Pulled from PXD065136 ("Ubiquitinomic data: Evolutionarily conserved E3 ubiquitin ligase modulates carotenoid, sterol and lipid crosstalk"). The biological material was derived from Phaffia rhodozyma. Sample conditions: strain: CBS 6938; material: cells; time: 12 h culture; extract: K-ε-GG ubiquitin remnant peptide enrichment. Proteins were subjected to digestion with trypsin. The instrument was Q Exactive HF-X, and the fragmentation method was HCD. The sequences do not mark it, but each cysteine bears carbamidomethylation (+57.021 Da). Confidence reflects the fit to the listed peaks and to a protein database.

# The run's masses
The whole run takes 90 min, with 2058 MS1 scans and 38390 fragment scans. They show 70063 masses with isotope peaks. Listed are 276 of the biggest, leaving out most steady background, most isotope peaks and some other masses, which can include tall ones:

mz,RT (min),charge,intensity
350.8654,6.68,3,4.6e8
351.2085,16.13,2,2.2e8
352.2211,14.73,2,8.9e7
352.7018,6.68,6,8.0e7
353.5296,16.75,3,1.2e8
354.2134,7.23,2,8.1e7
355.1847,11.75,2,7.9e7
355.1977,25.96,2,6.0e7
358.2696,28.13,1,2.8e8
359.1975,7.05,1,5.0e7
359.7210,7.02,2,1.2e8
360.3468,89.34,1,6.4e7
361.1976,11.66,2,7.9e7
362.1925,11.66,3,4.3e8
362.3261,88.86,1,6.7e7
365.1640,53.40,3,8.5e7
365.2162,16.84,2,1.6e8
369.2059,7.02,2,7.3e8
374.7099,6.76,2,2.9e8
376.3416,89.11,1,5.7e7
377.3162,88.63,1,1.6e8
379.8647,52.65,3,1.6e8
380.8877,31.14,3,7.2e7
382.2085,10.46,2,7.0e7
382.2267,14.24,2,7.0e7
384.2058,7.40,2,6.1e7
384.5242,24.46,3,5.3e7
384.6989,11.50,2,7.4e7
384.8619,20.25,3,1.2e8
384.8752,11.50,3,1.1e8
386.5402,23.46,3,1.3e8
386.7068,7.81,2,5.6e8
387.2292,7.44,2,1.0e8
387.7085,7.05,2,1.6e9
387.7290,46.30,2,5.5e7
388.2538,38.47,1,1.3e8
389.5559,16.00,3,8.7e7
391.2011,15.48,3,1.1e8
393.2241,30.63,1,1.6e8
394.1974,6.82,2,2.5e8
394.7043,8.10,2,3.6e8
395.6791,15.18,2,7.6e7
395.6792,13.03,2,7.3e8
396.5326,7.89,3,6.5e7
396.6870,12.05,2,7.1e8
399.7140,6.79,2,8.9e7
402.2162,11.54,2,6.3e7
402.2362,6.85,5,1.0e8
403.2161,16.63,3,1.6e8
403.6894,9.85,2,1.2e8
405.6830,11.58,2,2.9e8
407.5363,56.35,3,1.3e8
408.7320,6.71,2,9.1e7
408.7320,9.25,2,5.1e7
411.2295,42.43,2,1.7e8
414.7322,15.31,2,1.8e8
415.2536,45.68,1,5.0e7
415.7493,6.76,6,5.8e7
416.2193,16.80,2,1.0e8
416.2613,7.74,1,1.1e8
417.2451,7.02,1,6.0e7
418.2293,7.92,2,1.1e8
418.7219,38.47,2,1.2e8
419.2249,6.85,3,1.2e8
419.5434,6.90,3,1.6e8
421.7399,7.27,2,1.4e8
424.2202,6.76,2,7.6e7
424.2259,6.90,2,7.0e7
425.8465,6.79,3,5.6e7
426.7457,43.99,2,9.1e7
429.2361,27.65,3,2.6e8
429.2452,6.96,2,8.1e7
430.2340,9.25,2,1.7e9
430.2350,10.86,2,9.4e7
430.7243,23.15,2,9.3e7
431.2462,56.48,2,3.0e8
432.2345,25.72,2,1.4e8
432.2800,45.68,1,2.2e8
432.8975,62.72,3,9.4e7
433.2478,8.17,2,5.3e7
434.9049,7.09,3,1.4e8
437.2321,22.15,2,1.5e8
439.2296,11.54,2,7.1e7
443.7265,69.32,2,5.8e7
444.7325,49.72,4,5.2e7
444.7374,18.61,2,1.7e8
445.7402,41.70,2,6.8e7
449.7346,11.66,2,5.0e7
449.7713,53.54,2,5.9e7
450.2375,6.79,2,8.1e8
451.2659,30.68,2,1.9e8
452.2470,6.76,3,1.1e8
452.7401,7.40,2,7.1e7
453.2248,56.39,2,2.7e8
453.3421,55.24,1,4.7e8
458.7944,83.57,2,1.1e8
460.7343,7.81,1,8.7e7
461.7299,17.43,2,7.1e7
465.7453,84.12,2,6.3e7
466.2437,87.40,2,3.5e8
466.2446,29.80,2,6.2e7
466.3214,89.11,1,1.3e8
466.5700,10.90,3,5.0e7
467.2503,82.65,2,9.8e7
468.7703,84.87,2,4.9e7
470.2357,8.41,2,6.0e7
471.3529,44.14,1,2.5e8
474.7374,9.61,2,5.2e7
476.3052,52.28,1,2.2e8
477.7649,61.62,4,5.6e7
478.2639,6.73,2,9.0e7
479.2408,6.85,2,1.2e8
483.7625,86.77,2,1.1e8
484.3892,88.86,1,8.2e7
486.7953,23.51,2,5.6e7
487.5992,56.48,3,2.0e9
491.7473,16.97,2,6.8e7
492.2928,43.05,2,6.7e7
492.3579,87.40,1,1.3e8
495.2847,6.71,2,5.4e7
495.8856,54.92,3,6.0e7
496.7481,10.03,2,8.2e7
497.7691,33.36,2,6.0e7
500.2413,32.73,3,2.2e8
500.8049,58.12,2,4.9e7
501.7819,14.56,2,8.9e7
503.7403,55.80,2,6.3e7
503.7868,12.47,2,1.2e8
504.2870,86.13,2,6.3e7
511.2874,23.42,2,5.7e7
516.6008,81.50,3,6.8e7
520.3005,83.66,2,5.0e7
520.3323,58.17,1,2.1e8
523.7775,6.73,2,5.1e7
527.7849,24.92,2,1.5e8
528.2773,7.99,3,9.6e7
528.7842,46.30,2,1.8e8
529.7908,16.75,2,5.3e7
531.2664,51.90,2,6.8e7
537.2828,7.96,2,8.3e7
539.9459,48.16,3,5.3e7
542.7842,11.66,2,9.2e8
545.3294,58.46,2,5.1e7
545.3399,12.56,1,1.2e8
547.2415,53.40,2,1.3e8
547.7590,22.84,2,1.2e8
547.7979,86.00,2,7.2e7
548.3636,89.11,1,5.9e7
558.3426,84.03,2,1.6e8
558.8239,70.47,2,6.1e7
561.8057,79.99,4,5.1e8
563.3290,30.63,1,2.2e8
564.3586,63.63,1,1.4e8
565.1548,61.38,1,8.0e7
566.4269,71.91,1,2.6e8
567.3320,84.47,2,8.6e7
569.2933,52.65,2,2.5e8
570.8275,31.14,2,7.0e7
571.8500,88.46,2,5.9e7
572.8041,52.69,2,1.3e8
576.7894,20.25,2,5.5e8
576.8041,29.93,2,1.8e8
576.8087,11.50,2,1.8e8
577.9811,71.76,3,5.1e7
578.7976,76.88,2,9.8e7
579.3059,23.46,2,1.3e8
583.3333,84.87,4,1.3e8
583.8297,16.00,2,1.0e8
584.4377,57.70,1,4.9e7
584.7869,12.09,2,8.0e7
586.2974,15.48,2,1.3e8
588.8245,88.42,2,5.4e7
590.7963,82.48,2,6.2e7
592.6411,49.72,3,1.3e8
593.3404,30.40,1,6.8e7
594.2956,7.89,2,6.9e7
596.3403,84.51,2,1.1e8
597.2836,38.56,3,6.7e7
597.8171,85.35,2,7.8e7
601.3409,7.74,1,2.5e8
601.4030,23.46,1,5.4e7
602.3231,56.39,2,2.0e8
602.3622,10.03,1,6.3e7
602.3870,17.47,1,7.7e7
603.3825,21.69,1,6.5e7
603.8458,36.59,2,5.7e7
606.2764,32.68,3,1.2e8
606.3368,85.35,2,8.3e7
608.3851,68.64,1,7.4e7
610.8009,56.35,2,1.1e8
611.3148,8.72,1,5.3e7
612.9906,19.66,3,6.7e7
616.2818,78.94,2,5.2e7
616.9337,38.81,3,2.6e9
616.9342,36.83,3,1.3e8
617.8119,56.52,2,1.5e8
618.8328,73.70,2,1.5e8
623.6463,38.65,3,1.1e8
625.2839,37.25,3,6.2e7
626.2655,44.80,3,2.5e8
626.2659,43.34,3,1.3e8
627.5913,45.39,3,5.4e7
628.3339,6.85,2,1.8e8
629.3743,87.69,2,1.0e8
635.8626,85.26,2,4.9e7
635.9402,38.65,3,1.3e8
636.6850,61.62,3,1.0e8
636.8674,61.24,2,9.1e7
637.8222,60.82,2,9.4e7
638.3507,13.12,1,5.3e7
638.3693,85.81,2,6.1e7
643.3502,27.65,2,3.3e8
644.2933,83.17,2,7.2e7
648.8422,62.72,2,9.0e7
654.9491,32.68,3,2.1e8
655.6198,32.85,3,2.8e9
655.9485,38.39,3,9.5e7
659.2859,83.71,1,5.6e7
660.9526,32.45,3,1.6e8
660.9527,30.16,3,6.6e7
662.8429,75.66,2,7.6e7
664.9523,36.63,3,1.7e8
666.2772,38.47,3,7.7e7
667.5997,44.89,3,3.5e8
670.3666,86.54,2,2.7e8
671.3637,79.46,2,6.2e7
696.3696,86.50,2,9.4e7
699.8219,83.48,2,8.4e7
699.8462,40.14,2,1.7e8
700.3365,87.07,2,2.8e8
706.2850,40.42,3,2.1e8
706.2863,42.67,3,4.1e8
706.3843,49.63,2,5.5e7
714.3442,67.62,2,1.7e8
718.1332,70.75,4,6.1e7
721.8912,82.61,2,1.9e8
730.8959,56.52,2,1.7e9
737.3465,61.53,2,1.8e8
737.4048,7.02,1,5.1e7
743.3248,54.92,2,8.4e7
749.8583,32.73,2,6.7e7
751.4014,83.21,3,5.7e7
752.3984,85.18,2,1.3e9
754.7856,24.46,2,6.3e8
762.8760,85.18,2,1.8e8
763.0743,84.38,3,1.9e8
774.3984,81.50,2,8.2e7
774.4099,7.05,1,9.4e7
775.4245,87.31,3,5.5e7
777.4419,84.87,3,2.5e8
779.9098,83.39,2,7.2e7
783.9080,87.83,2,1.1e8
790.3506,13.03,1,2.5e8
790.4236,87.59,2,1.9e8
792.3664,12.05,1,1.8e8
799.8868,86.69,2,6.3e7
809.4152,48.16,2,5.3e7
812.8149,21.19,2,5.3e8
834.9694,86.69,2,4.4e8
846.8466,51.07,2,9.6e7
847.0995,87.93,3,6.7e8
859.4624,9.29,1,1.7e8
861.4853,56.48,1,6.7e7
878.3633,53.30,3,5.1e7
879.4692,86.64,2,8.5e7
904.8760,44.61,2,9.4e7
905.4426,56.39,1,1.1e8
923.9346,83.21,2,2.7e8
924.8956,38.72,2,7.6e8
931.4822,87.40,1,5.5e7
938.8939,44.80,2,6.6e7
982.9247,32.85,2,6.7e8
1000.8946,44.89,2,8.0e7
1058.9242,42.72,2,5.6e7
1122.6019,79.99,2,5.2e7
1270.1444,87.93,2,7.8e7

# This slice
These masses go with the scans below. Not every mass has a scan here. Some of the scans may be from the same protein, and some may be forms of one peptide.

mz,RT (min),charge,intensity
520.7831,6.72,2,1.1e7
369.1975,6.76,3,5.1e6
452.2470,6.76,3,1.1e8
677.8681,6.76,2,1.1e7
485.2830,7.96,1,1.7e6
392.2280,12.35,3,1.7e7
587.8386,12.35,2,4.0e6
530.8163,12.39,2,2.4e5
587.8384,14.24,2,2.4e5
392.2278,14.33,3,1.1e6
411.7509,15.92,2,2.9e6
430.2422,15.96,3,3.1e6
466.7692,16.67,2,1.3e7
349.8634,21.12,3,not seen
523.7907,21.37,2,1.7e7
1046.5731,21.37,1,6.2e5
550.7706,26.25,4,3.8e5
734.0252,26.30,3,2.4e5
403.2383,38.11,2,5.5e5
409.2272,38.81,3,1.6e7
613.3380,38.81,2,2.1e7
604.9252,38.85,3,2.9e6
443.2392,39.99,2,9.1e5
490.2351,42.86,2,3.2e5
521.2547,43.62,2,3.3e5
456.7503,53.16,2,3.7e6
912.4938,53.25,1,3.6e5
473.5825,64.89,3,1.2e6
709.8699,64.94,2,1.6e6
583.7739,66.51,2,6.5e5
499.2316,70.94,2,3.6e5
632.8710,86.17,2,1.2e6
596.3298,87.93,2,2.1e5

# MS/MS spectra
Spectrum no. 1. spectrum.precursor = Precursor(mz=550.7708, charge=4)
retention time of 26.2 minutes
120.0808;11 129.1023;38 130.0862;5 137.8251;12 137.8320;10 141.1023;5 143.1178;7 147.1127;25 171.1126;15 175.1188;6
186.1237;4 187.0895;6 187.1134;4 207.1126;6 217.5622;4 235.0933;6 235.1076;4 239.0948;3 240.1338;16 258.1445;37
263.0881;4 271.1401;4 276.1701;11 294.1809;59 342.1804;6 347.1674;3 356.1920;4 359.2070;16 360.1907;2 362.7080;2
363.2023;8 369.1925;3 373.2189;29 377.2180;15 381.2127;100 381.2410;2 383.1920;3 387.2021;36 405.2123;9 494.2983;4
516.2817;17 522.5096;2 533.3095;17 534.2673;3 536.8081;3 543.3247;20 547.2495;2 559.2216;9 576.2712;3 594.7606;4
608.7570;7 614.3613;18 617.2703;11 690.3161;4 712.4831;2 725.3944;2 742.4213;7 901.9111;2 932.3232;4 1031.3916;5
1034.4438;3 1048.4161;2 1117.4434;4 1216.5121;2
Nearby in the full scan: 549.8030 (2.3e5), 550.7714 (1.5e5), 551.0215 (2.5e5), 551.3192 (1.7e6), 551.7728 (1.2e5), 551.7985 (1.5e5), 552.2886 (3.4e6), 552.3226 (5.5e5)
Sequences that fit: {"GKDEADRDDDVK(+114.04)QAGIPTR": "almost certain, 99%"}
Fragment ions: y(1) +R = 175.1188 | y(2) +T = 276.1701 | y(3) +P = 373.2189 | y(3)²⁺ = 187.1134 | y(5) +GI = 543.3247 | y(6) +A = 614.3613 | y(7) +Q = 742.4213 | b(2) +GK = 186.1237 | b(10) = 1117.4434 | b(10)²⁺ = 559.2216 | b(11) +V = 1216.5121 | b(11)²⁺ = 608.7570 | y(3)-NH3 = 356.1920 | y(7)-NH3 = 725.3944 | y(7)-H2O²⁺ = 362.7080 | y(7)-NH3²⁺ = 363.2023 | y(9)-H2O²⁺ = 533.3095

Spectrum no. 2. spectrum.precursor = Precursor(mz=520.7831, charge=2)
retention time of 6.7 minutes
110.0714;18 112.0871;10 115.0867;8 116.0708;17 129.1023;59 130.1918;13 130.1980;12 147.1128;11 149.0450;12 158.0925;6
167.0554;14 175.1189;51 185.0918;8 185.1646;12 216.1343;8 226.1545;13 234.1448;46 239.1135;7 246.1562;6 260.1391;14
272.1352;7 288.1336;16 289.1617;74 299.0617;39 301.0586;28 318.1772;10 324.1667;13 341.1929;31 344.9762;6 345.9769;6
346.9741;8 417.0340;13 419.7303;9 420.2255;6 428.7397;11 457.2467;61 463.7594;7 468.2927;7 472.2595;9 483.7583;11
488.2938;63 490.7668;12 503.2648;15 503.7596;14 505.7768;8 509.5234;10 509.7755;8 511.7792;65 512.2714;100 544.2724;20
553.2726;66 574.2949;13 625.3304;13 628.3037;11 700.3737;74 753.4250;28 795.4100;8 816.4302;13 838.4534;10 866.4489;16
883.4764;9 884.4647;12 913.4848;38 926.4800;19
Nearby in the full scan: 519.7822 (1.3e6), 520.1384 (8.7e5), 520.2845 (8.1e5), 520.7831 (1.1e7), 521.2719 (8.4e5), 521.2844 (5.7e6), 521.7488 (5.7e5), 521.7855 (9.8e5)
Sequences that fit: {"PSRPDK(+114.04)AR": "almost certain, 99%"}
Fragment ions: y(1) +R = 175.1189 | y(2) +A = 246.1562 | y(3) +K(+114.04) = 488.2938 | y(5) +PD = 700.3737 | y(6)²⁺ +R = 428.7397 | y(7)²⁺ +S = 472.2595 | b(2) +PS = 185.0918 | b(3) +R = 341.1929 | b(5) +PD = 553.2726 | b(6) +K(+114.04) = 795.4100 | b(7) +A = 866.4489 | y(1)-NH3 = 158.0925 | y(6)-NH3²⁺ = 420.2255 | y(7)-NH3 = 926.4800 | b(3)-NH3 = 324.1667 | a(7) = 838.4534 | parent-H2O²⁺ = 511.7792 | parent-NH3²⁺ = 512.2714 | imm(R-NH3) = 112.0871

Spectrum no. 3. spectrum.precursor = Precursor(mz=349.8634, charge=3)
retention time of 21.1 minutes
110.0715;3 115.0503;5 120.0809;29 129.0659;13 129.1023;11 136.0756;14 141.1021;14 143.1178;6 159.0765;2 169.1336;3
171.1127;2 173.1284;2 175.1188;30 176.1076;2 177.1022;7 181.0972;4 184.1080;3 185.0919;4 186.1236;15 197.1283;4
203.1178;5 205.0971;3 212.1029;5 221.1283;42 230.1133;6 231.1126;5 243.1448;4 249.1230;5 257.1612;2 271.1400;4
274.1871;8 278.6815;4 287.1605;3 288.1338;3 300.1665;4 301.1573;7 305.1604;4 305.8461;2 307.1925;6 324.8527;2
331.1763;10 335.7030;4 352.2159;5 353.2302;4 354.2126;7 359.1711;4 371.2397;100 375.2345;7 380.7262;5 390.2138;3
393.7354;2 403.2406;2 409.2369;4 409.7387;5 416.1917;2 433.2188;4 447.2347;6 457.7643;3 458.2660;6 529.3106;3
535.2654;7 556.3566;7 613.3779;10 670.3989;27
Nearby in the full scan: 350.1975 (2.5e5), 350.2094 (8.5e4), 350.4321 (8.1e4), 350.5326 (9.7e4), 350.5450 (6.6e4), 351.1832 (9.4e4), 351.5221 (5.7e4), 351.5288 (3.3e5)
Sequences that fit: {"GATFGK(+114.04)PVR at M+1": "almost certain, 99%"}
Fragment ions: y(1) +R = 175.1188 | y(2) +V = 274.1871 | y(3) +P = 371.2397 | y(3)²⁺ = 186.1236 | y(4) +K(+114.04) = 613.3779 | y(4)²⁺ = 307.1925 | y(5) +G = 670.3989 | y(5)²⁺ = 335.7030 | y(6)²⁺ +F = 409.2369 | b(2) +GA = 129.0659 | b(3) +T = 230.1133 | y(2)-NH3 = 257.1612 | y(3)-H2O = 353.2302 | y(3)-NH3 = 354.2126 | b(3)-H2O = 212.1029 | b(4)-H2O = 359.1711 | b(5)-H2O = 416.1917 | int. PV-CO = 169.1336 | int. FG-CO = 177.1022 | int. PV = 197.1283 | int. FG = 205.0971 | int. TF-CO = 221.1283 | int. TF-H2O = 231.1126 | int. TF = 249.1230 | int. GK(+114.04) = 300.1665 | int. FGK(+114.04) = 447.2347 | imm(F) = 120.0809 | y(6)²⁺ M+1 = 409.7387

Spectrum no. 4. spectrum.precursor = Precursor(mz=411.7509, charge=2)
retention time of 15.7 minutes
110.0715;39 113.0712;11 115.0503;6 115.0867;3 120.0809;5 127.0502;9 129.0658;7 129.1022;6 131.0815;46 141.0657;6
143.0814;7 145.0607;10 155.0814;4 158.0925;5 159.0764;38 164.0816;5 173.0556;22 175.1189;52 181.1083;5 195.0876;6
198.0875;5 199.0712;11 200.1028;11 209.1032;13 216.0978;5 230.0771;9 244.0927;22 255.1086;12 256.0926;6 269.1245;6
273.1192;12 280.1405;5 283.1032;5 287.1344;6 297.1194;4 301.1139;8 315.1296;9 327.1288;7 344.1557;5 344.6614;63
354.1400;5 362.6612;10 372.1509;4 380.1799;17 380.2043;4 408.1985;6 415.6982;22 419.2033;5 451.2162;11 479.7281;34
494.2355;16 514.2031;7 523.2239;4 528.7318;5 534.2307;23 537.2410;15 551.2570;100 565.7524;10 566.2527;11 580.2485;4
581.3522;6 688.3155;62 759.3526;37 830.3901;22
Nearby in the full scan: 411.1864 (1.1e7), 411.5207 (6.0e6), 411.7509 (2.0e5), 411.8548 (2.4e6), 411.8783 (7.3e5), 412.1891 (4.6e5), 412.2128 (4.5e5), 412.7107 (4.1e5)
Sequences that fit: {"QLAVVHR": "more likely than not, 80%"}
Fragment ions: y(1) +R = 175.1189 | y(5) = 581.3522 | y(1)-NH3 = 158.0925 | imm(H) = 110.0715

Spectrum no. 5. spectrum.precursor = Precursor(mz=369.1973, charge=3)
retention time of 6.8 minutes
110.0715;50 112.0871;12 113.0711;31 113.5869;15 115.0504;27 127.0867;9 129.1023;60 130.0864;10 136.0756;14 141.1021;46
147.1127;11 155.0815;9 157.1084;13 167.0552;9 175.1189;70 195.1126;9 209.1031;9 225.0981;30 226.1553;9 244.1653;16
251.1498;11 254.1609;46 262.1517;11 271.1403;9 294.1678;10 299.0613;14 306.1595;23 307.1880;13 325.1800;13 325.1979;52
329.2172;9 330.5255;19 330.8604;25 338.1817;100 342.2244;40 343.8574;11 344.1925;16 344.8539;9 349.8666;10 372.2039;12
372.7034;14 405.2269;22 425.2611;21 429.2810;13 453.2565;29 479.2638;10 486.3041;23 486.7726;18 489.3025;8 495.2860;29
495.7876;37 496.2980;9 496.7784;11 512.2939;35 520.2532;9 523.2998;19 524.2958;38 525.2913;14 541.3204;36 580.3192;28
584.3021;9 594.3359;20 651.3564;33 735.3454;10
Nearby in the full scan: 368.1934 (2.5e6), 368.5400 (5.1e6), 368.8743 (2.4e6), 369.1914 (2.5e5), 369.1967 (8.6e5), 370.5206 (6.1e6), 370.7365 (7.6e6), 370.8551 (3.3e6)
Sequences that fit: {"KK(+114.04)QSDVMR": "about even, 55%", "K(+114.04)KQSDVMR": "less likely, 35%"}
Fragment ions, taking the likeliest candidate: y(1) +R = 175.1189 | y(2) +M = 306.1595 | y(3) +V = 405.2269 | y(4) +D = 520.2532 | y(6) +QS = 735.3454 | y(1)-H2O = 157.1084 | imm(R-NH3) = 112.0871

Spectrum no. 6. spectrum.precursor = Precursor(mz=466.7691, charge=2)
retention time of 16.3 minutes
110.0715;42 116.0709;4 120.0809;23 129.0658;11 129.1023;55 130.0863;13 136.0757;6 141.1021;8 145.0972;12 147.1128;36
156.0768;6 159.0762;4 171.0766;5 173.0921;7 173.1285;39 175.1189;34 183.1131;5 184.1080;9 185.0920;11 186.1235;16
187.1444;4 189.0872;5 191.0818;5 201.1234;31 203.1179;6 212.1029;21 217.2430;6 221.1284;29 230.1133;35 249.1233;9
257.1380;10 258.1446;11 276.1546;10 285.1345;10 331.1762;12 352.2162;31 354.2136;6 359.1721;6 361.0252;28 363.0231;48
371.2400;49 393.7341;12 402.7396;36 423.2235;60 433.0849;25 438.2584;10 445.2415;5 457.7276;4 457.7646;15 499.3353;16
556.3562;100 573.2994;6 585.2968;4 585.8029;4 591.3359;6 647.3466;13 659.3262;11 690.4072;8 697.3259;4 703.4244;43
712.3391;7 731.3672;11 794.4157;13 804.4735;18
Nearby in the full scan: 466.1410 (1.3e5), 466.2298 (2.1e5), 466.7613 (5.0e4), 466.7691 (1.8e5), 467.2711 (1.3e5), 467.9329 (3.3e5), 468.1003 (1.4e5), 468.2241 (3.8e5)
Sequences that fit: {"GATFGKPVR": "almost certain, 99%"}
Fragment ions: y(1) +R = 175.1189 | y(3) +PV = 371.2400 | y(4) +K = 499.3353 | y(5) +G = 556.3562 | y(6) +F = 703.4244 | y(6)²⁺ = 352.2162 | y(7) +T = 804.4735 | y(7)²⁺ = 402.7396 | y(8)²⁺ +A = 438.2584 | b(2) +GA = 129.0658 | b(3) +T = 230.1133 | y(3)-NH3 = 354.2136 | y(7)-H2O²⁺ = 393.7341 | b(3)-H2O = 212.1029 | b(4)-H2O = 359.1721 | parent-H2O²⁺ = 457.7646 | int. AT-CO = 145.0972 | int. AT = 173.0921 | int. GK = 186.1235 | int. TF-CO = 221.1284 | int. TF = 249.1233 | imm(F) = 120.0809

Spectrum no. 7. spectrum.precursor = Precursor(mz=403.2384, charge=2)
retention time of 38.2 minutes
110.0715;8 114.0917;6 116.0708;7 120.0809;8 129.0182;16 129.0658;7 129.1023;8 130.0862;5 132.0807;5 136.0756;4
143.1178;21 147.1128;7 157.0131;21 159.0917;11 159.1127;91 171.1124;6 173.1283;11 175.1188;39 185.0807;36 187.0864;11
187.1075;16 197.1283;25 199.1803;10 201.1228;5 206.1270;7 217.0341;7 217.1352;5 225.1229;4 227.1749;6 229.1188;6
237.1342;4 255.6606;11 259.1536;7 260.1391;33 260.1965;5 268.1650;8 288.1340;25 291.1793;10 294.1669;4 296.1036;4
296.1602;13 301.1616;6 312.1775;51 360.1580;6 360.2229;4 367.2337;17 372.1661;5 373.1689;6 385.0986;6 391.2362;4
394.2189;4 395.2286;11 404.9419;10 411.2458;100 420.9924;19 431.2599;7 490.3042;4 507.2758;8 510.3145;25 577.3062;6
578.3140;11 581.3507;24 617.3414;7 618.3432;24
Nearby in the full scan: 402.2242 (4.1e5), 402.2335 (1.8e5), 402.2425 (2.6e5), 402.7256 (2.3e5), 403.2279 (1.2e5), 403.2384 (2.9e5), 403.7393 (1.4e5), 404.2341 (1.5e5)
Sequences that fit: {"(-17.03)-QLAVVHR": "almost certain, 99%"}
Fragment ions: y(1) +R = 175.1188 | y(2) +H = 312.1775 | y(3) +V = 411.2458 | y(4) +V = 510.3145 | y(4)²⁺ = 255.6606 | y(5) +A = 581.3507 | y(5)²⁺ = 291.1793 | b(2) +(-17.03)-QL = 225.1229 | b(3) +A = 296.1602 | b(4) +V = 395.2286 | y(2)-H2O = 294.1669 | y(3)-NH3 = 394.2189 | a(2) = 197.1283 | a(3) = 268.1650 | a(4) = 367.2337 | imm(H) = 110.0715

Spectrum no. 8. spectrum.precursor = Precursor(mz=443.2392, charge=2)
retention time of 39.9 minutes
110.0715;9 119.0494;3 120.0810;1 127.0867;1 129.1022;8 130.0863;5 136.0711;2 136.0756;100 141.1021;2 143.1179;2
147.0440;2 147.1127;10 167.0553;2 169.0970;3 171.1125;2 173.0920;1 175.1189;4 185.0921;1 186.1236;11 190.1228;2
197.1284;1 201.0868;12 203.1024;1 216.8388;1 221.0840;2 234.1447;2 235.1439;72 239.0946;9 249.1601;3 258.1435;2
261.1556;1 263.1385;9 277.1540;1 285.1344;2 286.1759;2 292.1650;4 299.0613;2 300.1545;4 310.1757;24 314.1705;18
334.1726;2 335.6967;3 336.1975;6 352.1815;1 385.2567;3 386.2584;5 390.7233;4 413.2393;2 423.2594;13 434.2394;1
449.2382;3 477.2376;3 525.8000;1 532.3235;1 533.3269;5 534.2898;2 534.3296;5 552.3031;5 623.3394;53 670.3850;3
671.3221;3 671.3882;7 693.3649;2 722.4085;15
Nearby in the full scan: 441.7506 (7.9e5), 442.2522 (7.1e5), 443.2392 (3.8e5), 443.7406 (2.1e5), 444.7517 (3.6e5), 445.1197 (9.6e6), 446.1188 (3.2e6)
Sequences that fit: {"YVAELYK": "almost certain, 99%"}
Fragment ions: y(1) +K = 147.1127 | y(2) +Y = 310.1757 | y(3) +L = 423.2594 | y(4) +E = 552.3031 | y(5) +A = 623.3394 | y(6) +V = 722.4085 | b(2) +YV = 263.1385 | b(3) +A = 334.1726 | y(1)-H2O = 129.1022 | y(1)-NH3 = 130.0863 | y(2)-H2O = 292.1650 | y(4)-H2O = 534.2898 | a(2) = 235.1439 | int. VA-CO = 143.1179 | int. VA = 171.1125 | int. AE-CO = 173.0920 | int. AE = 201.0868 | int. LY-CO = 249.1601 | int. LY = 277.1540 | int. VAE = 300.1545 | int. AEL = 314.1705 | int. VAEL = 413.2393 | int. AELY = 477.2376 | imm(Y) = 136.0756

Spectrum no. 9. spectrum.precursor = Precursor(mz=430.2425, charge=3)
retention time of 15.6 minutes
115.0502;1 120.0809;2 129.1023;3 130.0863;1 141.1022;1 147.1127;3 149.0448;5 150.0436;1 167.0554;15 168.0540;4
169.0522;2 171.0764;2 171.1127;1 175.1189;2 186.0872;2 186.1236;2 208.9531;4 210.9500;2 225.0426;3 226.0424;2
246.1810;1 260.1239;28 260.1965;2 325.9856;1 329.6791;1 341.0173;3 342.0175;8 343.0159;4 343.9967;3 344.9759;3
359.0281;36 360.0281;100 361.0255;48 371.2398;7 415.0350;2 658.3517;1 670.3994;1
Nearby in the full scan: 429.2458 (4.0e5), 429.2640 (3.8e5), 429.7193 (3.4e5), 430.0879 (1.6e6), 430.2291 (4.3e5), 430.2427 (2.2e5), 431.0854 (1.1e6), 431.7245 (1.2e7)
Sequences that fit: no reliable match

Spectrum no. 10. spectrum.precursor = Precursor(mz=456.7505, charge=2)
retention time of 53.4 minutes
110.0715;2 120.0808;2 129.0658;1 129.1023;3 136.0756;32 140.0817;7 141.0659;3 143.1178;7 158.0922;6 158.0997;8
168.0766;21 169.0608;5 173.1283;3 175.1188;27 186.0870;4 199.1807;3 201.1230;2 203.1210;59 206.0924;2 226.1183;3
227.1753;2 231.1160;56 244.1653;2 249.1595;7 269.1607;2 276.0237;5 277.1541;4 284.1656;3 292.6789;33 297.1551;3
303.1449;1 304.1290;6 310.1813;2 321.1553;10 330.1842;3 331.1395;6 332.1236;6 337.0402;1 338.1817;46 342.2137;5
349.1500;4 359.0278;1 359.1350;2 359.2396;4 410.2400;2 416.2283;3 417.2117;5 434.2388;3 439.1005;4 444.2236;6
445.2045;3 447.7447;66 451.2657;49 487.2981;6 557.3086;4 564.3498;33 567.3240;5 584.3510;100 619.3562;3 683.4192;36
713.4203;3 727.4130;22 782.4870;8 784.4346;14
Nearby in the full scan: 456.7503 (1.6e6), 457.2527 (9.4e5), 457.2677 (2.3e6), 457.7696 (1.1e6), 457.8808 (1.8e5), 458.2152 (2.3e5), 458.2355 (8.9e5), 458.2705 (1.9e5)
Sequences that fit: {"QGYLIYR": "almost certain, 99%"}
Fragment ions: y(1) +R = 175.1188 | y(2) +Y = 338.1817 | y(3) +I = 451.2657 | y(4) +L = 564.3498 | y(5) +Y = 727.4130 | y(6) +G = 784.4346 | b(2) +QG = 186.0870 | b(3) +Y = 349.1500 | y(3)-NH3 = 434.2388 | b(2)-H2O = 168.0766 | b(2)-NH3 = 169.0608 | b(3)-H2O = 331.1395 | b(3)-NH3 = 332.1236 | b(4)-H2O = 444.2236 | b(4)-NH3 = 445.2045 | b(5)-H2O = 557.3086 | a(2) = 158.0922 | a(3) = 321.1553 | parent-H2O²⁺ = 447.7447 | int. LI-CO = 199.1807 | int. LI = 227.1753 | int. YL-CO = 249.1595 | int. YL = 277.1541 | imm(Y) = 136.0756
Probable co-eluting peptide: MVVPQALR (2+, m/z 457.27): b(2) = 231.1160 | b(3) = 330.1842 | y(3) = 359.2396 | y(4) = 487.2981 | y(5) = 584.3510 | y(6) = 683.4192 | y(7) = 782.4870

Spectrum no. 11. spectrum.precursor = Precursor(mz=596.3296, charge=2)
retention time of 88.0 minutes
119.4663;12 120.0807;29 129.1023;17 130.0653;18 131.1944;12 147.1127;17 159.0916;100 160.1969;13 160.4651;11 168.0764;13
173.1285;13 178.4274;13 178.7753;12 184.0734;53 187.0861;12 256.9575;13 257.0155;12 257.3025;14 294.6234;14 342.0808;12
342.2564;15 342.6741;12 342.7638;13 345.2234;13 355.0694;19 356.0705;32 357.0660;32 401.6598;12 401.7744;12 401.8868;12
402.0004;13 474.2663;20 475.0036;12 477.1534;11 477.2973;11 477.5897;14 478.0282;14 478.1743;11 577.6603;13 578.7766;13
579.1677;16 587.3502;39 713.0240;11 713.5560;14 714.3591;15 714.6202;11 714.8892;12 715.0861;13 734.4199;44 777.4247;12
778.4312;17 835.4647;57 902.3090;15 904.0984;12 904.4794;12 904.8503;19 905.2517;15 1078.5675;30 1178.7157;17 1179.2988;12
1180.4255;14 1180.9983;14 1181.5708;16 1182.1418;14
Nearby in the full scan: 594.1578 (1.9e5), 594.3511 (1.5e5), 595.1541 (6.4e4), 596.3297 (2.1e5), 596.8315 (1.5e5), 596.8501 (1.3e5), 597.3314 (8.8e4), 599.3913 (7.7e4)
Sequences that fit: {"IGWTFIEIGR": "almost certain, 99%"}
Fragment ions: y(3) +IGR = 345.2234 | y(4) +E = 474.2663 | y(5) +I = 587.3502 | y(6) +F = 734.4199 | y(7) +T = 835.4647 | y(9) +GW = 1078.5675 | imm(F) = 120.0807 | imm(W) = 159.0916

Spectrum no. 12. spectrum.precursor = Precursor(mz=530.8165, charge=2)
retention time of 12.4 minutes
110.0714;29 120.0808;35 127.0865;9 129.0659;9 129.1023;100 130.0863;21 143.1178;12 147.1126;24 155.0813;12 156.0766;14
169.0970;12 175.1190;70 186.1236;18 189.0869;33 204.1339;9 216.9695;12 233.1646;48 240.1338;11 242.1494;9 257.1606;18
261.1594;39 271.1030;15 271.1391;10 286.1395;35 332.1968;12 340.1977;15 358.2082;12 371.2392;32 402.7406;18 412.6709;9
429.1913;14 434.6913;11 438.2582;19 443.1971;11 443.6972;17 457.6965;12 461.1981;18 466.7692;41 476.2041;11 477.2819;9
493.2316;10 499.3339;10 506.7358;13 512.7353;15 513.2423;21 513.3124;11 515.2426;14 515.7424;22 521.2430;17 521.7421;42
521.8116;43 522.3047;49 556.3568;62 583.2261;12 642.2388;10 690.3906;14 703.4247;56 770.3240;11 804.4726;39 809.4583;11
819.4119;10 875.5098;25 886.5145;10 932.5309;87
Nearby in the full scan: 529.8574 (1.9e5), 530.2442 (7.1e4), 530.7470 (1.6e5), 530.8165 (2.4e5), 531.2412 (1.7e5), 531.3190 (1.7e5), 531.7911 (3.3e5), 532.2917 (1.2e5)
Against scan 6, the neutral mass is about 128.09 Da heavier. Shared peaks include that scan's y(1), y(3), y(4), y(5), y(6), y(7), y(7)²⁺ and y(8)²⁺. Moved by the same mass: that scan's b(2) to 257.1606 (b(3) here), b(3) to 358.2082 (b(4) here).
Sequences that fit: {"KGATFGKPVR": "almost certain, 99%"}
Fragment ions: y(1) +R = 175.1190 | y(3) +PV = 371.2392 | y(4) +K = 499.3339 | y(5) +G = 556.3568 | y(6) +F = 703.4247 | y(7) +T = 804.4726 | y(7)²⁺ = 402.7406 | y(8) +A = 875.5098 | y(8)²⁺ = 438.2582 | y(9) +G = 932.5309 | y(9)²⁺ = 466.7692 | b(2) +KG = 186.1236 | b(3) +A = 257.1606 | b(4) +T = 358.2082 | b(7) +FGK = 690.3906 | b(9) +PV = 886.5145 | b(2)-NH3 = 169.0970 | b(3)-NH3 = 240.1338 | b(4)-H2O = 340.1977 | parent-H2O²⁺ = 521.8116 | parent-NH3²⁺ = 522.3047 | int. GA = 129.0659 | imm(F) = 120.0808

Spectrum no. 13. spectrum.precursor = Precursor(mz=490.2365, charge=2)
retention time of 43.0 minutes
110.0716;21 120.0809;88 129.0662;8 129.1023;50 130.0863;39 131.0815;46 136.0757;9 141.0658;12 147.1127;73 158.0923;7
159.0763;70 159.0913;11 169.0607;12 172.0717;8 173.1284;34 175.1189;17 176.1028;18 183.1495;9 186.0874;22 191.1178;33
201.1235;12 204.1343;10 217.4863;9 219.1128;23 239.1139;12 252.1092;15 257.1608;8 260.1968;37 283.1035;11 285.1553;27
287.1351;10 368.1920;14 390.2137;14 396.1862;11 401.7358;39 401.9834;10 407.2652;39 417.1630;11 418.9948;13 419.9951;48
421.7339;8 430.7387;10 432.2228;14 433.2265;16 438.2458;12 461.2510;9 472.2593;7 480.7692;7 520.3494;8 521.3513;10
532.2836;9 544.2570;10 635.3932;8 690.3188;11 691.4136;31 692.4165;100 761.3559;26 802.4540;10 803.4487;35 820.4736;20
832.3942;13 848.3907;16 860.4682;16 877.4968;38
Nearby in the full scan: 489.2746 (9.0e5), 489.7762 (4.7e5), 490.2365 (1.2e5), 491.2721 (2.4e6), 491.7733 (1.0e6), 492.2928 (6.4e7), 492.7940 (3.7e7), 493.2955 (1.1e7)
Sequences that fit: {"FAANDAWGK": "almost certain, 99%"}
Fragment ions: y(1) +K = 147.1127 | y(2) +G = 204.1343 | y(3) +W = 390.2137 | y(4) +A = 461.2510 | y(6) +ND = 690.3188 | y(7) +A = 761.3559 | y(8) +A = 832.3942 | b(2) +FA = 219.1128 | y(1)-H2O = 129.1023 | y(1)-NH3 = 130.0863 | a(2) = 191.1178 | imm(F) = 120.0809 | imm(W) = 159.0913
Probable co-eluting peptide: TGQGNIFIK (2+, m/z 489.27): b(2) = 159.0763 | y(2) = 260.1968 | b(3) = 287.1351 | y(3) = 407.2652 | y(4) = 520.3494 | y(6) = 691.4136

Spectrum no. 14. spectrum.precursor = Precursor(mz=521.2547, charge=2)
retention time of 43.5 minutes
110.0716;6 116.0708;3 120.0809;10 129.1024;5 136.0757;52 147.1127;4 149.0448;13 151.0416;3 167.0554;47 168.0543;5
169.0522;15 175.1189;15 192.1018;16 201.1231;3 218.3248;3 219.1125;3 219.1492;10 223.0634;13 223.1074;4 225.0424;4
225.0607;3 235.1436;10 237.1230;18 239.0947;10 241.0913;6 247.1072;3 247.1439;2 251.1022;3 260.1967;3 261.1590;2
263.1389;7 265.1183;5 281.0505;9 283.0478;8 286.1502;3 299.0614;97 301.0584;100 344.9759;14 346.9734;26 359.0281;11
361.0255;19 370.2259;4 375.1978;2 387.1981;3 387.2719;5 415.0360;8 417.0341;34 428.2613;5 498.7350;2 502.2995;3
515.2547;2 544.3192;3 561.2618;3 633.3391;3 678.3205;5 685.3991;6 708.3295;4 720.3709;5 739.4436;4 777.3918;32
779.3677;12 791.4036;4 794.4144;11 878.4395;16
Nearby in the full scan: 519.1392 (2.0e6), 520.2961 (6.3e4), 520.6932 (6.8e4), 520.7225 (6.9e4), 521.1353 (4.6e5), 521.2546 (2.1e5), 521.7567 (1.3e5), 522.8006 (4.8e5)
Sequences that fit: {"YTGSMDVIR": "almost certain, 99%"}
Fragment ions: y(1) +R = 175.1189 | y(3) +VI = 387.2719 | y(4) +D = 502.2995 | y(5) +M = 633.3391 | y(6) +S = 720.3709 | y(7) +G = 777.3918 | y(8) +T = 878.4395 | b(2) +YT = 265.1183 | b(2)-H2O = 247.1072 | a(2) = 237.1230 | imm(Y) = 136.0757

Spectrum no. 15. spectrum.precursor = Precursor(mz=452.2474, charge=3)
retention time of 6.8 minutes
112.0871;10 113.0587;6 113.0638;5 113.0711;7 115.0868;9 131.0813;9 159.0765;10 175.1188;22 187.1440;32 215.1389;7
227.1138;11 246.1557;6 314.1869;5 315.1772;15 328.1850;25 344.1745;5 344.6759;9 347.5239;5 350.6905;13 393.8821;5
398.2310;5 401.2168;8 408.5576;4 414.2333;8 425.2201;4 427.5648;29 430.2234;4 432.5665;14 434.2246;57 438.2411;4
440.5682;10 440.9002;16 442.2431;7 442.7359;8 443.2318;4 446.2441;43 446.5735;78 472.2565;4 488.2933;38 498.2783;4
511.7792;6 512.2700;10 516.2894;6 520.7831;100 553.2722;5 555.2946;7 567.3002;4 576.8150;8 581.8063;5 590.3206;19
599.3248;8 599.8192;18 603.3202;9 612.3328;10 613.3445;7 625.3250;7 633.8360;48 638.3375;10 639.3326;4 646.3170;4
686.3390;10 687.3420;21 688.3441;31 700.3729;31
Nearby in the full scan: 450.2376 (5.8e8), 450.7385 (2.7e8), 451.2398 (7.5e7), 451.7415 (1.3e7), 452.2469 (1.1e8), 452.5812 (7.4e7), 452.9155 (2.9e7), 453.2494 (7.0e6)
Compared with scan 2, this peptide measures about 314.17 Da heavier. The peaks in common include scan 2's y(1), y(2), y(3), y(5) and y(7)²⁺.
Sequences that fit: {"ASRPSRPDK(+114.04)AR": "almost certain, 99%"}
Fragment ions: y(1) +R = 175.1188 | y(2) +A = 246.1557 | y(3) +K(+114.04) = 488.2933 | y(4) +D = 603.3202 | y(5) +P = 700.3729 | y(5)²⁺ = 350.6905 | y(7)²⁺ +SR = 472.2565 | y(8)²⁺ +P = 520.7831 | y(8)³⁺ = 347.5239 | b(2) +AS = 159.0765 | b(3) +R = 315.1772 | b(6)²⁺ +PSR = 328.1850 | b(8)²⁺ +PD = 434.2246 | b(9)²⁺ +K(+114.04) = 555.2946 | y(8)-H2O²⁺ = 511.7792 | y(8)-NH3²⁺ = 512.2700 | y(9)-NH3²⁺ = 590.3206 | y(10)-NH3²⁺ = 633.8360 | b(6)-NH3 = 638.3375 | b(8)-H2O²⁺ = 425.2201 | b(10)-H2O²⁺ = 581.8063 | a(2) = 131.0813 | parent-H2O³⁺ = 446.2441 | parent-NH3³⁺ = 446.5735 | int. PSRPD = 553.2722 | imm(R-NH3) = 112.0871

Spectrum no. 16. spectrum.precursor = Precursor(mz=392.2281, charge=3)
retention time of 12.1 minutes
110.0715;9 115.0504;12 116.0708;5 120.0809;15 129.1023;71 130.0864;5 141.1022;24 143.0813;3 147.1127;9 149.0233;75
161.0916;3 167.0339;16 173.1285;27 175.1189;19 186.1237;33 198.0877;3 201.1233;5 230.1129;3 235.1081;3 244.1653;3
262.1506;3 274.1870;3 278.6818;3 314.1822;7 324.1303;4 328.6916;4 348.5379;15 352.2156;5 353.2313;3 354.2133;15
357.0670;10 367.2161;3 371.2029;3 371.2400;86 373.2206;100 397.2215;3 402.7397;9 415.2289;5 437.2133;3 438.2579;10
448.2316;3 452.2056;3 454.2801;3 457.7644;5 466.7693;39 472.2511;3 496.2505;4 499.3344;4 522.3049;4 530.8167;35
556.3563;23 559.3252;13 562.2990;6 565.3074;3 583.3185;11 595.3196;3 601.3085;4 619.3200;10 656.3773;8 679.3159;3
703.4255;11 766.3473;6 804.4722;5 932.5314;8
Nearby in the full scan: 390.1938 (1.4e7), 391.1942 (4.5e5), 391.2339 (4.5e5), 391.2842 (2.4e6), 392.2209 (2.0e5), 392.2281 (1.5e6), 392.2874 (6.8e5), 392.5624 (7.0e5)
Relative to scan 12, this peptide measures about 114.04 Da heavier. Shared peaks include scan 12's y(4), y(5), y(6), y(7), y(7)²⁺, y(8)²⁺, y(9) and y(9)²⁺. Moved by the same mass: that scan's b(3) to 371.2029, b(4) to 472.2511.
Sequences that fit: {"K(+114.04)GATFGKPVR": "almost certain, 99%"}
Fragment ions: y(1) +R = 175.1189 | y(2) +V = 274.1870 | y(3) +P = 371.2400 | y(3)²⁺ = 186.1237 | y(4) +K = 499.3344 | y(5) +G = 556.3563 | y(5)²⁺ = 278.6818 | y(6) +F = 703.4255 | y(6)²⁺ = 352.2156 | y(7) +T = 804.4722 | y(7)²⁺ = 402.7397 | y(8)²⁺ +A = 438.2579 | y(9) +G = 932.5314 | y(9)²⁺ = 466.7693 | b(3) +K(+114.04)GA = 371.2029 | b(4) +T = 472.2511 | b(5) +F = 619.3200 | y(3)-H2O = 353.2313 | y(3)-NH3 = 354.2133 | y(9)-H2O²⁺ = 457.7644 | b(5)-H2O = 601.3085 | int. GAT = 230.1129 | imm(F) = 120.0809

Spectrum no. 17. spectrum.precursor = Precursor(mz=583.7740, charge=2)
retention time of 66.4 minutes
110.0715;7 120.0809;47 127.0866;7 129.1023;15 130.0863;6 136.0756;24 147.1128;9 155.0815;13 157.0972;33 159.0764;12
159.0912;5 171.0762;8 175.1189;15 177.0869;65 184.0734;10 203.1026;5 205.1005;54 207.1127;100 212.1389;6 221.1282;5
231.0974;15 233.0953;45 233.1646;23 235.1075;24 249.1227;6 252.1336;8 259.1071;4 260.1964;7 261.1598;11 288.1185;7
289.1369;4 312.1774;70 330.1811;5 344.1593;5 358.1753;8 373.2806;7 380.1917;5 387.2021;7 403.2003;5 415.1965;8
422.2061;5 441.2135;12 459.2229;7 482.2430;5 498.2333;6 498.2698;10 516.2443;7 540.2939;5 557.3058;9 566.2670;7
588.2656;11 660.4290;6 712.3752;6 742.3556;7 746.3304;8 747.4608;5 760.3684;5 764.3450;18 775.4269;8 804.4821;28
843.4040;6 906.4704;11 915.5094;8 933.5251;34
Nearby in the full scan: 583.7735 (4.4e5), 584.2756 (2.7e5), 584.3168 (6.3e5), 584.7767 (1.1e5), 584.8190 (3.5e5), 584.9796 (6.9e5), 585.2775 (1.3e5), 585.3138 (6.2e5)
Sequences that fit: {"TMLGPPYTESA": "highly likely, 90%"}
Fragment ions: y(2) +SA = 177.0869 | y(7) = 764.3450 | b(2) +TM = 233.0953 | b(4) +LG = 403.2003 | b(7) +PPY = 760.3684 | y(2)-H2O = 159.0764 | y(3)-H2O = 288.1185 | y(7)-H2O = 746.3304 | b(5)-H2O = 482.2430 | b(7)-H2O = 742.3556 | b(8)-H2O = 843.4040 | a(2) = 205.1005 | int. GPP = 252.1336 | int. PPY = 358.1753 | int. GPPY = 415.1965 | int. PPYT = 459.2229 | int. PPYTE = 588.2656 | imm(Y) = 136.0756

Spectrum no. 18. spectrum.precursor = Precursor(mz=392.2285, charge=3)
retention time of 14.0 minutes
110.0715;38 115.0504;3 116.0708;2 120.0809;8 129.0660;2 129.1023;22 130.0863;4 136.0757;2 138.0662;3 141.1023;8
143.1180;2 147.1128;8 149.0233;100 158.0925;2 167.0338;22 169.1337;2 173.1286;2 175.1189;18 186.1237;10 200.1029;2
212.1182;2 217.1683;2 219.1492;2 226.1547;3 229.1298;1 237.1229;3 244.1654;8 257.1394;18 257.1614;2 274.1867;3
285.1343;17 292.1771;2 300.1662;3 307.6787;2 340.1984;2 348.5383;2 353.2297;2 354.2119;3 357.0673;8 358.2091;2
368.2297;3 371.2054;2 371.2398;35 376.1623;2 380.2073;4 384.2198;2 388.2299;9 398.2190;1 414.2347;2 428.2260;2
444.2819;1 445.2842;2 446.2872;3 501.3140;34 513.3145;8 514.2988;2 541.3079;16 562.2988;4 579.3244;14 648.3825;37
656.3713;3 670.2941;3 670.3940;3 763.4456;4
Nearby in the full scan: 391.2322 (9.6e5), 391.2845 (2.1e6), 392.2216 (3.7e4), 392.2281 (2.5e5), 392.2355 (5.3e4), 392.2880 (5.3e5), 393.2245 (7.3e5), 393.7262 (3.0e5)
The same precursor as scan 16, but 2 min later. A modification may sit on another residue here, which would move the fragments between the two sites. The peaks in common include that scan's y(1), y(2) and y(3).
Sequences that fit: {"KGATFGK(+114.04)PVR": "almost certain, 99%"}
Fragment ions: y(1) +R = 175.1189 | y(2) +V = 274.1867 | y(3) +P = 371.2398 | y(5) +GK(+114.04) = 670.3940 | b(2) +KG = 186.1237 | b(3) +A = 257.1614 | b(4) +T = 358.2091 | b(6) +FG = 562.2988 | y(1)-NH3 = 158.0925 | y(3)-H2O = 353.2297 | y(3)-NH3 = 354.2119 | b(3)-H2O²⁺ = 120.0809 | b(4)-H2O = 340.1984
Probable co-eluting peptide: HFIAAAR (2+, m/z 393.22): b(2) = 285.1343 | y(4) = 388.2299 | b(3) = 398.2190 | y(5) = 501.3140 | y(6) = 648.3825

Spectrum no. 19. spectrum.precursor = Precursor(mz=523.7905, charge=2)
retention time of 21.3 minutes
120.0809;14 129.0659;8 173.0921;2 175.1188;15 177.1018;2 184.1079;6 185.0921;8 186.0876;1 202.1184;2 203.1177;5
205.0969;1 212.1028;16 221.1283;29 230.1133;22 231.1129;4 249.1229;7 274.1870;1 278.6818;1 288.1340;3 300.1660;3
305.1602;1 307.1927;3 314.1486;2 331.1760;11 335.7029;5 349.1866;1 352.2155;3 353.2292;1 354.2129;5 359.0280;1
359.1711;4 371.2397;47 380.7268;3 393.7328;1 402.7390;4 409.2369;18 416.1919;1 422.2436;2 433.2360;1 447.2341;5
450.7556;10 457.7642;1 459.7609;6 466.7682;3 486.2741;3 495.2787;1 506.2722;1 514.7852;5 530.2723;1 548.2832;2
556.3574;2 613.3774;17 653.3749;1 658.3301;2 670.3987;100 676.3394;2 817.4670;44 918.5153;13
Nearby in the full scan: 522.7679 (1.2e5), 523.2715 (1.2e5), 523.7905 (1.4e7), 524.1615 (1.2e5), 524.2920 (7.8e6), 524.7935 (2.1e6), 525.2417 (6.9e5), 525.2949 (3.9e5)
Relative to scan 6, the neutral mass is about 114.04 Da heavier. Shared peaks include that scan's b(2), b(3), y(1) and y(3). Moved by the same mass, divided by the ion's charge: scan 6's y(4) to 613.3774, y(5) to 670.3987, y(6) to 817.4670, y(6)²⁺ to 409.2369, y(7) to 918.5153.
Sequences that fit: {"GATFGK(+114.04)PVR": "almost certain, 99%"}
Fragment ions: y(1) +R = 175.1188 | y(2) +V = 274.1870 | y(3) +P = 371.2397 | y(4) +K(+114.04) = 613.3774 | y(4)²⁺ = 307.1927 | y(5) +G = 670.3987 | y(5)²⁺ = 335.7029 | y(6) +F = 817.4670 | y(6)²⁺ = 409.2369 | y(7) +T = 918.5153 | y(7)²⁺ = 459.7609 | y(8)²⁺ +A = 495.2787 | b(2) +GA = 129.0659 | b(3) +T = 230.1133 | b(6) +FGK(+114.04) = 676.3394 | y(3)-H2O = 353.2292 | y(3)-NH3 = 354.2129 | y(5)-NH3 = 653.3749 | y(7)-H2O²⁺ = 450.7556 | y(8)-H2O²⁺ = 486.2741 | b(3)-H2O = 212.1028 | b(4)-H2O = 359.1711 | b(5)-H2O = 416.1919 | b(6)-H2O = 658.3301 | a(3) = 202.1184 | parent-H2O²⁺ = 514.7852 | int. AT = 173.0921 | int. FG-CO = 177.1018 | int. FG = 205.0969 | int. TF-CO = 221.1283 | int. TF-H2O = 231.1129 | int. TF = 249.1229 | int. GK(+114.04) = 300.1660 | int. FGK(+114.04) = 447.2341 | int. TFGK(+114.04) = 548.2832 | imm(F) = 120.0809

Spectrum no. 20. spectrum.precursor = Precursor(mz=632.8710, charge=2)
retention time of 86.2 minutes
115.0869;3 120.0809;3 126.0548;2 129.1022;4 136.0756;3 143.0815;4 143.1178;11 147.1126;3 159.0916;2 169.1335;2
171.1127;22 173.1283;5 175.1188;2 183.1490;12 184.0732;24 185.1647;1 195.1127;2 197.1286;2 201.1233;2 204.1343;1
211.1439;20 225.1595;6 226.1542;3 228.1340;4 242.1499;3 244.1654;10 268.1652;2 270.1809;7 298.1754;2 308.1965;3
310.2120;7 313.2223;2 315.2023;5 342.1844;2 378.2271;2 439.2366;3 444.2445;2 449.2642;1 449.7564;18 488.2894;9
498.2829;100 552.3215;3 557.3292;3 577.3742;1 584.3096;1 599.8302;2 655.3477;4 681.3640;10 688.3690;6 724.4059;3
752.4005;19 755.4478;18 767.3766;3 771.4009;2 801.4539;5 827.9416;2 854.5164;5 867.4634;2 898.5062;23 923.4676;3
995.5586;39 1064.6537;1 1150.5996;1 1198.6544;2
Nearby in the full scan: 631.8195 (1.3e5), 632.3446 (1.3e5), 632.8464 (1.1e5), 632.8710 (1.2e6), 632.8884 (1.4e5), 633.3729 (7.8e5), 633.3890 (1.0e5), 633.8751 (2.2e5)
Sequences that fit: {"GLVPPLMLEAPK": "almost certain, 99%"}
Fragment ions: y(1) +K = 147.1126 | y(2) +P = 244.1654 | y(3) +A = 315.2023 | y(4) +E = 444.2445 | y(5) +L = 557.3292 | y(6) +M = 688.3690 | y(7) +L = 801.4539 | y(8) +P = 898.5062 | y(8)²⁺ = 449.7564 | y(9) +P = 995.5586 | y(9)²⁺ = 498.2829 | b(2) +GL = 171.1127 | b(3) +V = 270.1809 | b(6) +PPL = 577.3742 | y(1)-H2O = 129.1022 | y(2)-H2O = 226.1542 | y(3)-NH3 = 298.1754 | a(2) = 143.1178 | int. VP-CO = 169.1335 | int. PL-CO = 183.1490 | int. PP = 195.1127 | int. VP = 197.1286 | int. PL = 211.1439 | int. PPL = 308.1965 | int. LVP = 310.2120 | int. PLM = 342.1844 | int. PPLM = 439.2366 | int. PPLML = 552.3215 | int. PLMLE = 584.3096 | int. PLMLEA = 655.3477 | int. PPLMLE = 681.3640

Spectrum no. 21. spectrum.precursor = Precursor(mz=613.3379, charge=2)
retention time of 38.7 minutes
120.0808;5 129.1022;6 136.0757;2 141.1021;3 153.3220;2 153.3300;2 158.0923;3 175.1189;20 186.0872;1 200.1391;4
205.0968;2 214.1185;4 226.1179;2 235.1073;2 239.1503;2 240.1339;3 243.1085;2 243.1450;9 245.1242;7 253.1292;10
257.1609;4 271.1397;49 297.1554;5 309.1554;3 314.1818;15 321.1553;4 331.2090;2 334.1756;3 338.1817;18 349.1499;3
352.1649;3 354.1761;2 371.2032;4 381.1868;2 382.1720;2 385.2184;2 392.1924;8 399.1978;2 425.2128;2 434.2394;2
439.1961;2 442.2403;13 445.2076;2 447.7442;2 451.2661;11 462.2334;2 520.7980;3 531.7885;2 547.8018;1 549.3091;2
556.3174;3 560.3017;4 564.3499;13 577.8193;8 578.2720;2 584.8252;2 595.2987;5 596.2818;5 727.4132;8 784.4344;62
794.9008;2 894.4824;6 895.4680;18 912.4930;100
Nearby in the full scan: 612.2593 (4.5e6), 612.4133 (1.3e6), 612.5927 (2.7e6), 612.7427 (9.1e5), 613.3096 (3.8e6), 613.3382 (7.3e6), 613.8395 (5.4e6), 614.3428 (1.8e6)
Compared with scan 10, this peptide measures about 313.17 Da heavier. The peaks in common include that scan's y(1), y(2), y(3), y(4), y(5) and y(6).
Sequences that fit: {"AK(+114.04)QGYLIYR": "almost certain, 99%"}
Fragment ions: y(1) +R = 175.1189 | y(2) +Y = 338.1817 | y(3) +I = 451.2661 | y(4) +L = 564.3499 | y(5) +Y = 727.4132 | y(6) +G = 784.4344 | y(7) +Q = 912.4930 | y(8)²⁺ +K(+114.04) = 577.8193 | b(2) +AK(+114.04) = 314.1818 | b(3) +Q = 442.2403 | y(1)-NH3 = 158.0923 | y(2)-NH3 = 321.1553 | y(3)-NH3 = 434.2394 | y(7)-NH3 = 895.4680 | b(2)-NH3 = 297.1554 | b(3)-NH3 = 425.2128 | int. QG = 186.0872 | int. GYL = 334.1756 | int. QGY = 349.1499 | int. K(+114.04)Q = 371.2032 | int. QGYL = 462.2334 | imm(Y) = 136.0757

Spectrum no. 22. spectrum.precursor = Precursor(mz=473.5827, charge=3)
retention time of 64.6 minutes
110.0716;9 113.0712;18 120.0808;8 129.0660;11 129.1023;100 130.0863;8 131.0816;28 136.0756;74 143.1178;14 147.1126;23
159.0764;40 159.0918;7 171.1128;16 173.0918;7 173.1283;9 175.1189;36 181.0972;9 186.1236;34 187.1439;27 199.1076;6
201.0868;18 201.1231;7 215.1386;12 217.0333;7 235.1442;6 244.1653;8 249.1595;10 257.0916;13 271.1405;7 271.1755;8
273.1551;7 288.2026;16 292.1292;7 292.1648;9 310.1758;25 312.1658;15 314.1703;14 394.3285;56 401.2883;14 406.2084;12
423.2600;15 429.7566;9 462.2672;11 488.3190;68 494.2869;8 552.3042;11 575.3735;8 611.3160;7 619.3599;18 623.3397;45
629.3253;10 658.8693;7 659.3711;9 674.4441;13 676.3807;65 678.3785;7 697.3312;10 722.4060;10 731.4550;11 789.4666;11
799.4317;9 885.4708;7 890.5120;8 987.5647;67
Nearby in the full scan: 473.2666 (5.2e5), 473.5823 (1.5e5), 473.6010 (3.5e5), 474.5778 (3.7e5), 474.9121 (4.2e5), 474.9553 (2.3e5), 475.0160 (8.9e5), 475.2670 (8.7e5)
Compared with scan 8, the neutral mass is about 533.26 Da heavier. Shared peaks include that scan's y(1), y(2), y(3), y(4), y(5) and y(6).
Sequences that fit: {"GAYK(+114.04)YVAELYK": "almost certain, 99%"}
Fragment ions: y(1) +K = 147.1126 | y(2) +Y = 310.1758 | y(3) +L = 423.2600 | y(4) +E = 552.3042 | y(5) +A = 623.3397 | y(6) +V = 722.4060 | y(7) +Y = 885.4708 | b(2) +GA = 129.0660 | b(3) +Y = 292.1292 | b(5) +K(+114.04)Y = 697.3312 | y(1)-H2O = 129.1023 | y(1)-NH3 = 130.0863 | y(2)-H2O = 292.1648 | int. AEL = 314.1703 | imm(Y) = 136.0756
Probable co-eluting peptide: TGSGKPTLGMSLLR (3+, m/z 473.27): b(2) = 159.0764 | y(1) = 175.1189 | y(2) = 288.2026 | y(3) = 401.2883 | y(4) = 488.3190 | y(5) = 619.3599 | b(7) = 629.3253 | y(6) = 676.3807 | y(7) = 789.4666 | b(9) = 799.4317 | y(8) = 890.5120 | y(9) = 987.5647

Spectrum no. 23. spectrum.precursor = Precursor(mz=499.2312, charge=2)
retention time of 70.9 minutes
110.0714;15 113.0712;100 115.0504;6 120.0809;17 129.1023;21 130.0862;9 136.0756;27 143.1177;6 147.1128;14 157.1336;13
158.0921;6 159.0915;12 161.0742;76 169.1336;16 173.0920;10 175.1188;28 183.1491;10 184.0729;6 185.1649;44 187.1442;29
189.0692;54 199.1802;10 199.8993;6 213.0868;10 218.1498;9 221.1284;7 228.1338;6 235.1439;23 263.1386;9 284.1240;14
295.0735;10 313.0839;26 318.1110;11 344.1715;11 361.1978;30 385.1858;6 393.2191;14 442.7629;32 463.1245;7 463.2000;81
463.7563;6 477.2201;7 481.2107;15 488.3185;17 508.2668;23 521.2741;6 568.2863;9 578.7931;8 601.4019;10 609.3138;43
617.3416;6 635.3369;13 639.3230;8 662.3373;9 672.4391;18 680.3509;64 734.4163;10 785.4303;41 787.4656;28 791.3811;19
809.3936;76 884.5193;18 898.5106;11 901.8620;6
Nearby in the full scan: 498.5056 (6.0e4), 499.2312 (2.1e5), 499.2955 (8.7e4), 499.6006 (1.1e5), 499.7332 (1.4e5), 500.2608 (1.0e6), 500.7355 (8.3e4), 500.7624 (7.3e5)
Sequences that fit: {"GMEATFWR": "almost certain, 99%"}
Fragment ions: y(1) +R = 175.1188 | y(2) +W = 361.1978 | y(3) +F = 508.2668 | y(4) +T = 609.3138 | y(5) +A = 680.3509 | y(6) +E = 809.3936 | b(2) +GM = 189.0692 | b(3) +E = 318.1110 | y(1)-NH3 = 158.0921 | y(2)-NH3 = 344.1715 | y(5)-H2O = 662.3373 | y(6)-H2O = 791.3811 | a(2) = 161.0742 | imm(F) = 120.0809 | imm(W) = 159.0915
Probable co-eluting peptide: IPDALLISR (2+, m/z 499.31): y(4) = 488.3185 | y(5) = 601.4019 | y(6) = 672.4391 | y(7) = 787.4656 | y(8) = 884.5193

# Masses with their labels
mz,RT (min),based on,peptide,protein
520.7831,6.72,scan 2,PSRPDK(+114.04)AR,Ribosomal protein L15 (A0A0F7SEZ5)
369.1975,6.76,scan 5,KK(+114.04)QSDVMR (site uncertain),Ribosomal protein L15 (A0A0F7SEZ5)
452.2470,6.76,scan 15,ASRPSRPDK(+114.04)AR,Ribosomal protein L15 (A0A0F7SEZ5)
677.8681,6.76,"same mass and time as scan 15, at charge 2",ASRPSRPDK(+114.04)AR,Ribosomal protein L15 (A0A0F7SEZ5)
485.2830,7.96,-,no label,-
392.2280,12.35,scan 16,K(+114.04)GATFGKPVR,Ribosomal protein L15 (A0A0F7SEZ5)
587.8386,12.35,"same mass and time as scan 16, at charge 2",K(+114.04)GATFGKPVR,Ribosomal protein L15 (A0A0F7SEZ5)
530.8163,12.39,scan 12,KGATFGKPVR,Ribosomal protein L15 (A0A0F7SEZ5)
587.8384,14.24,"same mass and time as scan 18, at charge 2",KGATFGK(+114.04)PVR,Ribosomal protein L15 (A0A0F7SEZ5)
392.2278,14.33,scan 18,KGATFGK(+114.04)PVR,Ribosomal protein L15 (A0A0F7SEZ5)
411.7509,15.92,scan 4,QLAVVHR (uncertain),"Ribosomal protein L15 (A0A0F7SEZ5), if the peptide is right"
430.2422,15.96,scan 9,no label,-
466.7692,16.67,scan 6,GATFGKPVR,Ribosomal protein L15 (A0A0F7SEZ5)
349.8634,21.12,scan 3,GATFGK(+114.04)PVR at M+1,Ribosomal protein L15 (A0A0F7SEZ5)
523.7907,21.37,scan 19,GATFGK(+114.04)PVR,Ribosomal protein L15 (A0A0F7SEZ5)
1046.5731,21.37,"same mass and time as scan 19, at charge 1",GATFGK(+114.04)PVR,Ribosomal protein L15 (A0A0F7SEZ5)
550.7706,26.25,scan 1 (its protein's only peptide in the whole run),GKDEADRDDDVK(+114.04)QAGIPTR,Atp-dependent rrna helicase rrp3 (A0A0F7SWE2) (rests on one peptide)
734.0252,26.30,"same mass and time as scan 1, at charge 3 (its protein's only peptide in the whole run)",GKDEADRDDDVK(+114.04)QAGIPTR,Atp-dependent rrna helicase rrp3 (A0A0F7SWE2) (rests on one peptide)
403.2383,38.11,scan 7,(-17.03)-QLAVVHR,Ribosomal protein L15 (A0A0F7SEZ5)
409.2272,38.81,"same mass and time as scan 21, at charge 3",AK(+114.04)QGYLIYR,Ribosomal protein L15 (A0A0F7SEZ5)
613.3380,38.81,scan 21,AK(+114.04)QGYLIYR,Ribosomal protein L15 (A0A0F7SEZ5)
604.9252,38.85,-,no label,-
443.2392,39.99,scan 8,YVAELYK,Ribosomal protein L15 (A0A0F7SEZ5)
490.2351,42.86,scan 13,FAANDAWGK,Organic acid transporter (A0A0F7SQ92)
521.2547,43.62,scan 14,YTGSMDVIR,Organic acid transporter (A0A0F7SQ92)
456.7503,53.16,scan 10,QGYLIYR,Ribosomal protein L15 (A0A0F7SEZ5)
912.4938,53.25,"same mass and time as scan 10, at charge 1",QGYLIYR,Ribosomal protein L15 (A0A0F7SEZ5)
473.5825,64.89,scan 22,GAYK(+114.04)YVAELYK,Ribosomal protein L15 (A0A0F7SEZ5)
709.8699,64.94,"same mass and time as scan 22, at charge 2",GAYK(+114.04)YVAELYK,Ribosomal protein L15 (A0A0F7SEZ5)
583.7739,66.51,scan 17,TMLGPPYTESA,Organic acid transporter (A0A0F7SQ92)
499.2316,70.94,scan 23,GMEATFWR,Organic acid transporter (A0A0F7SQ92)
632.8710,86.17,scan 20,GLVPPLMLEAPK,Organic acid transporter (A0A0F7SQ92)
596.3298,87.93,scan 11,IGWTFIEIGR,Organic acid transporter (A0A0F7SQ92)

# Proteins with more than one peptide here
- Scans 2, 3, 5, 6, 7, 8, 10, 12, 15, 16, 18, 19, 21 and 22: 10 peptides of Ribosomal protein L15 (A0A0F7SEZ5, Phaffia rhodozyma). These scans cover residues 2-20, 32-49, 55-63 and 77-86 of its 201 residues. Scan 4 may belong here too.
- Scans 11, 13, 14, 17, 20 and 23: 6 peptides of Organic acid transporter (A0A0F7SQ92, Phaffia rhodozyma). These scans cover residues 75-86, 91-99, 146-154, 168-175, 241-250 and 291-301 of its 301 residues.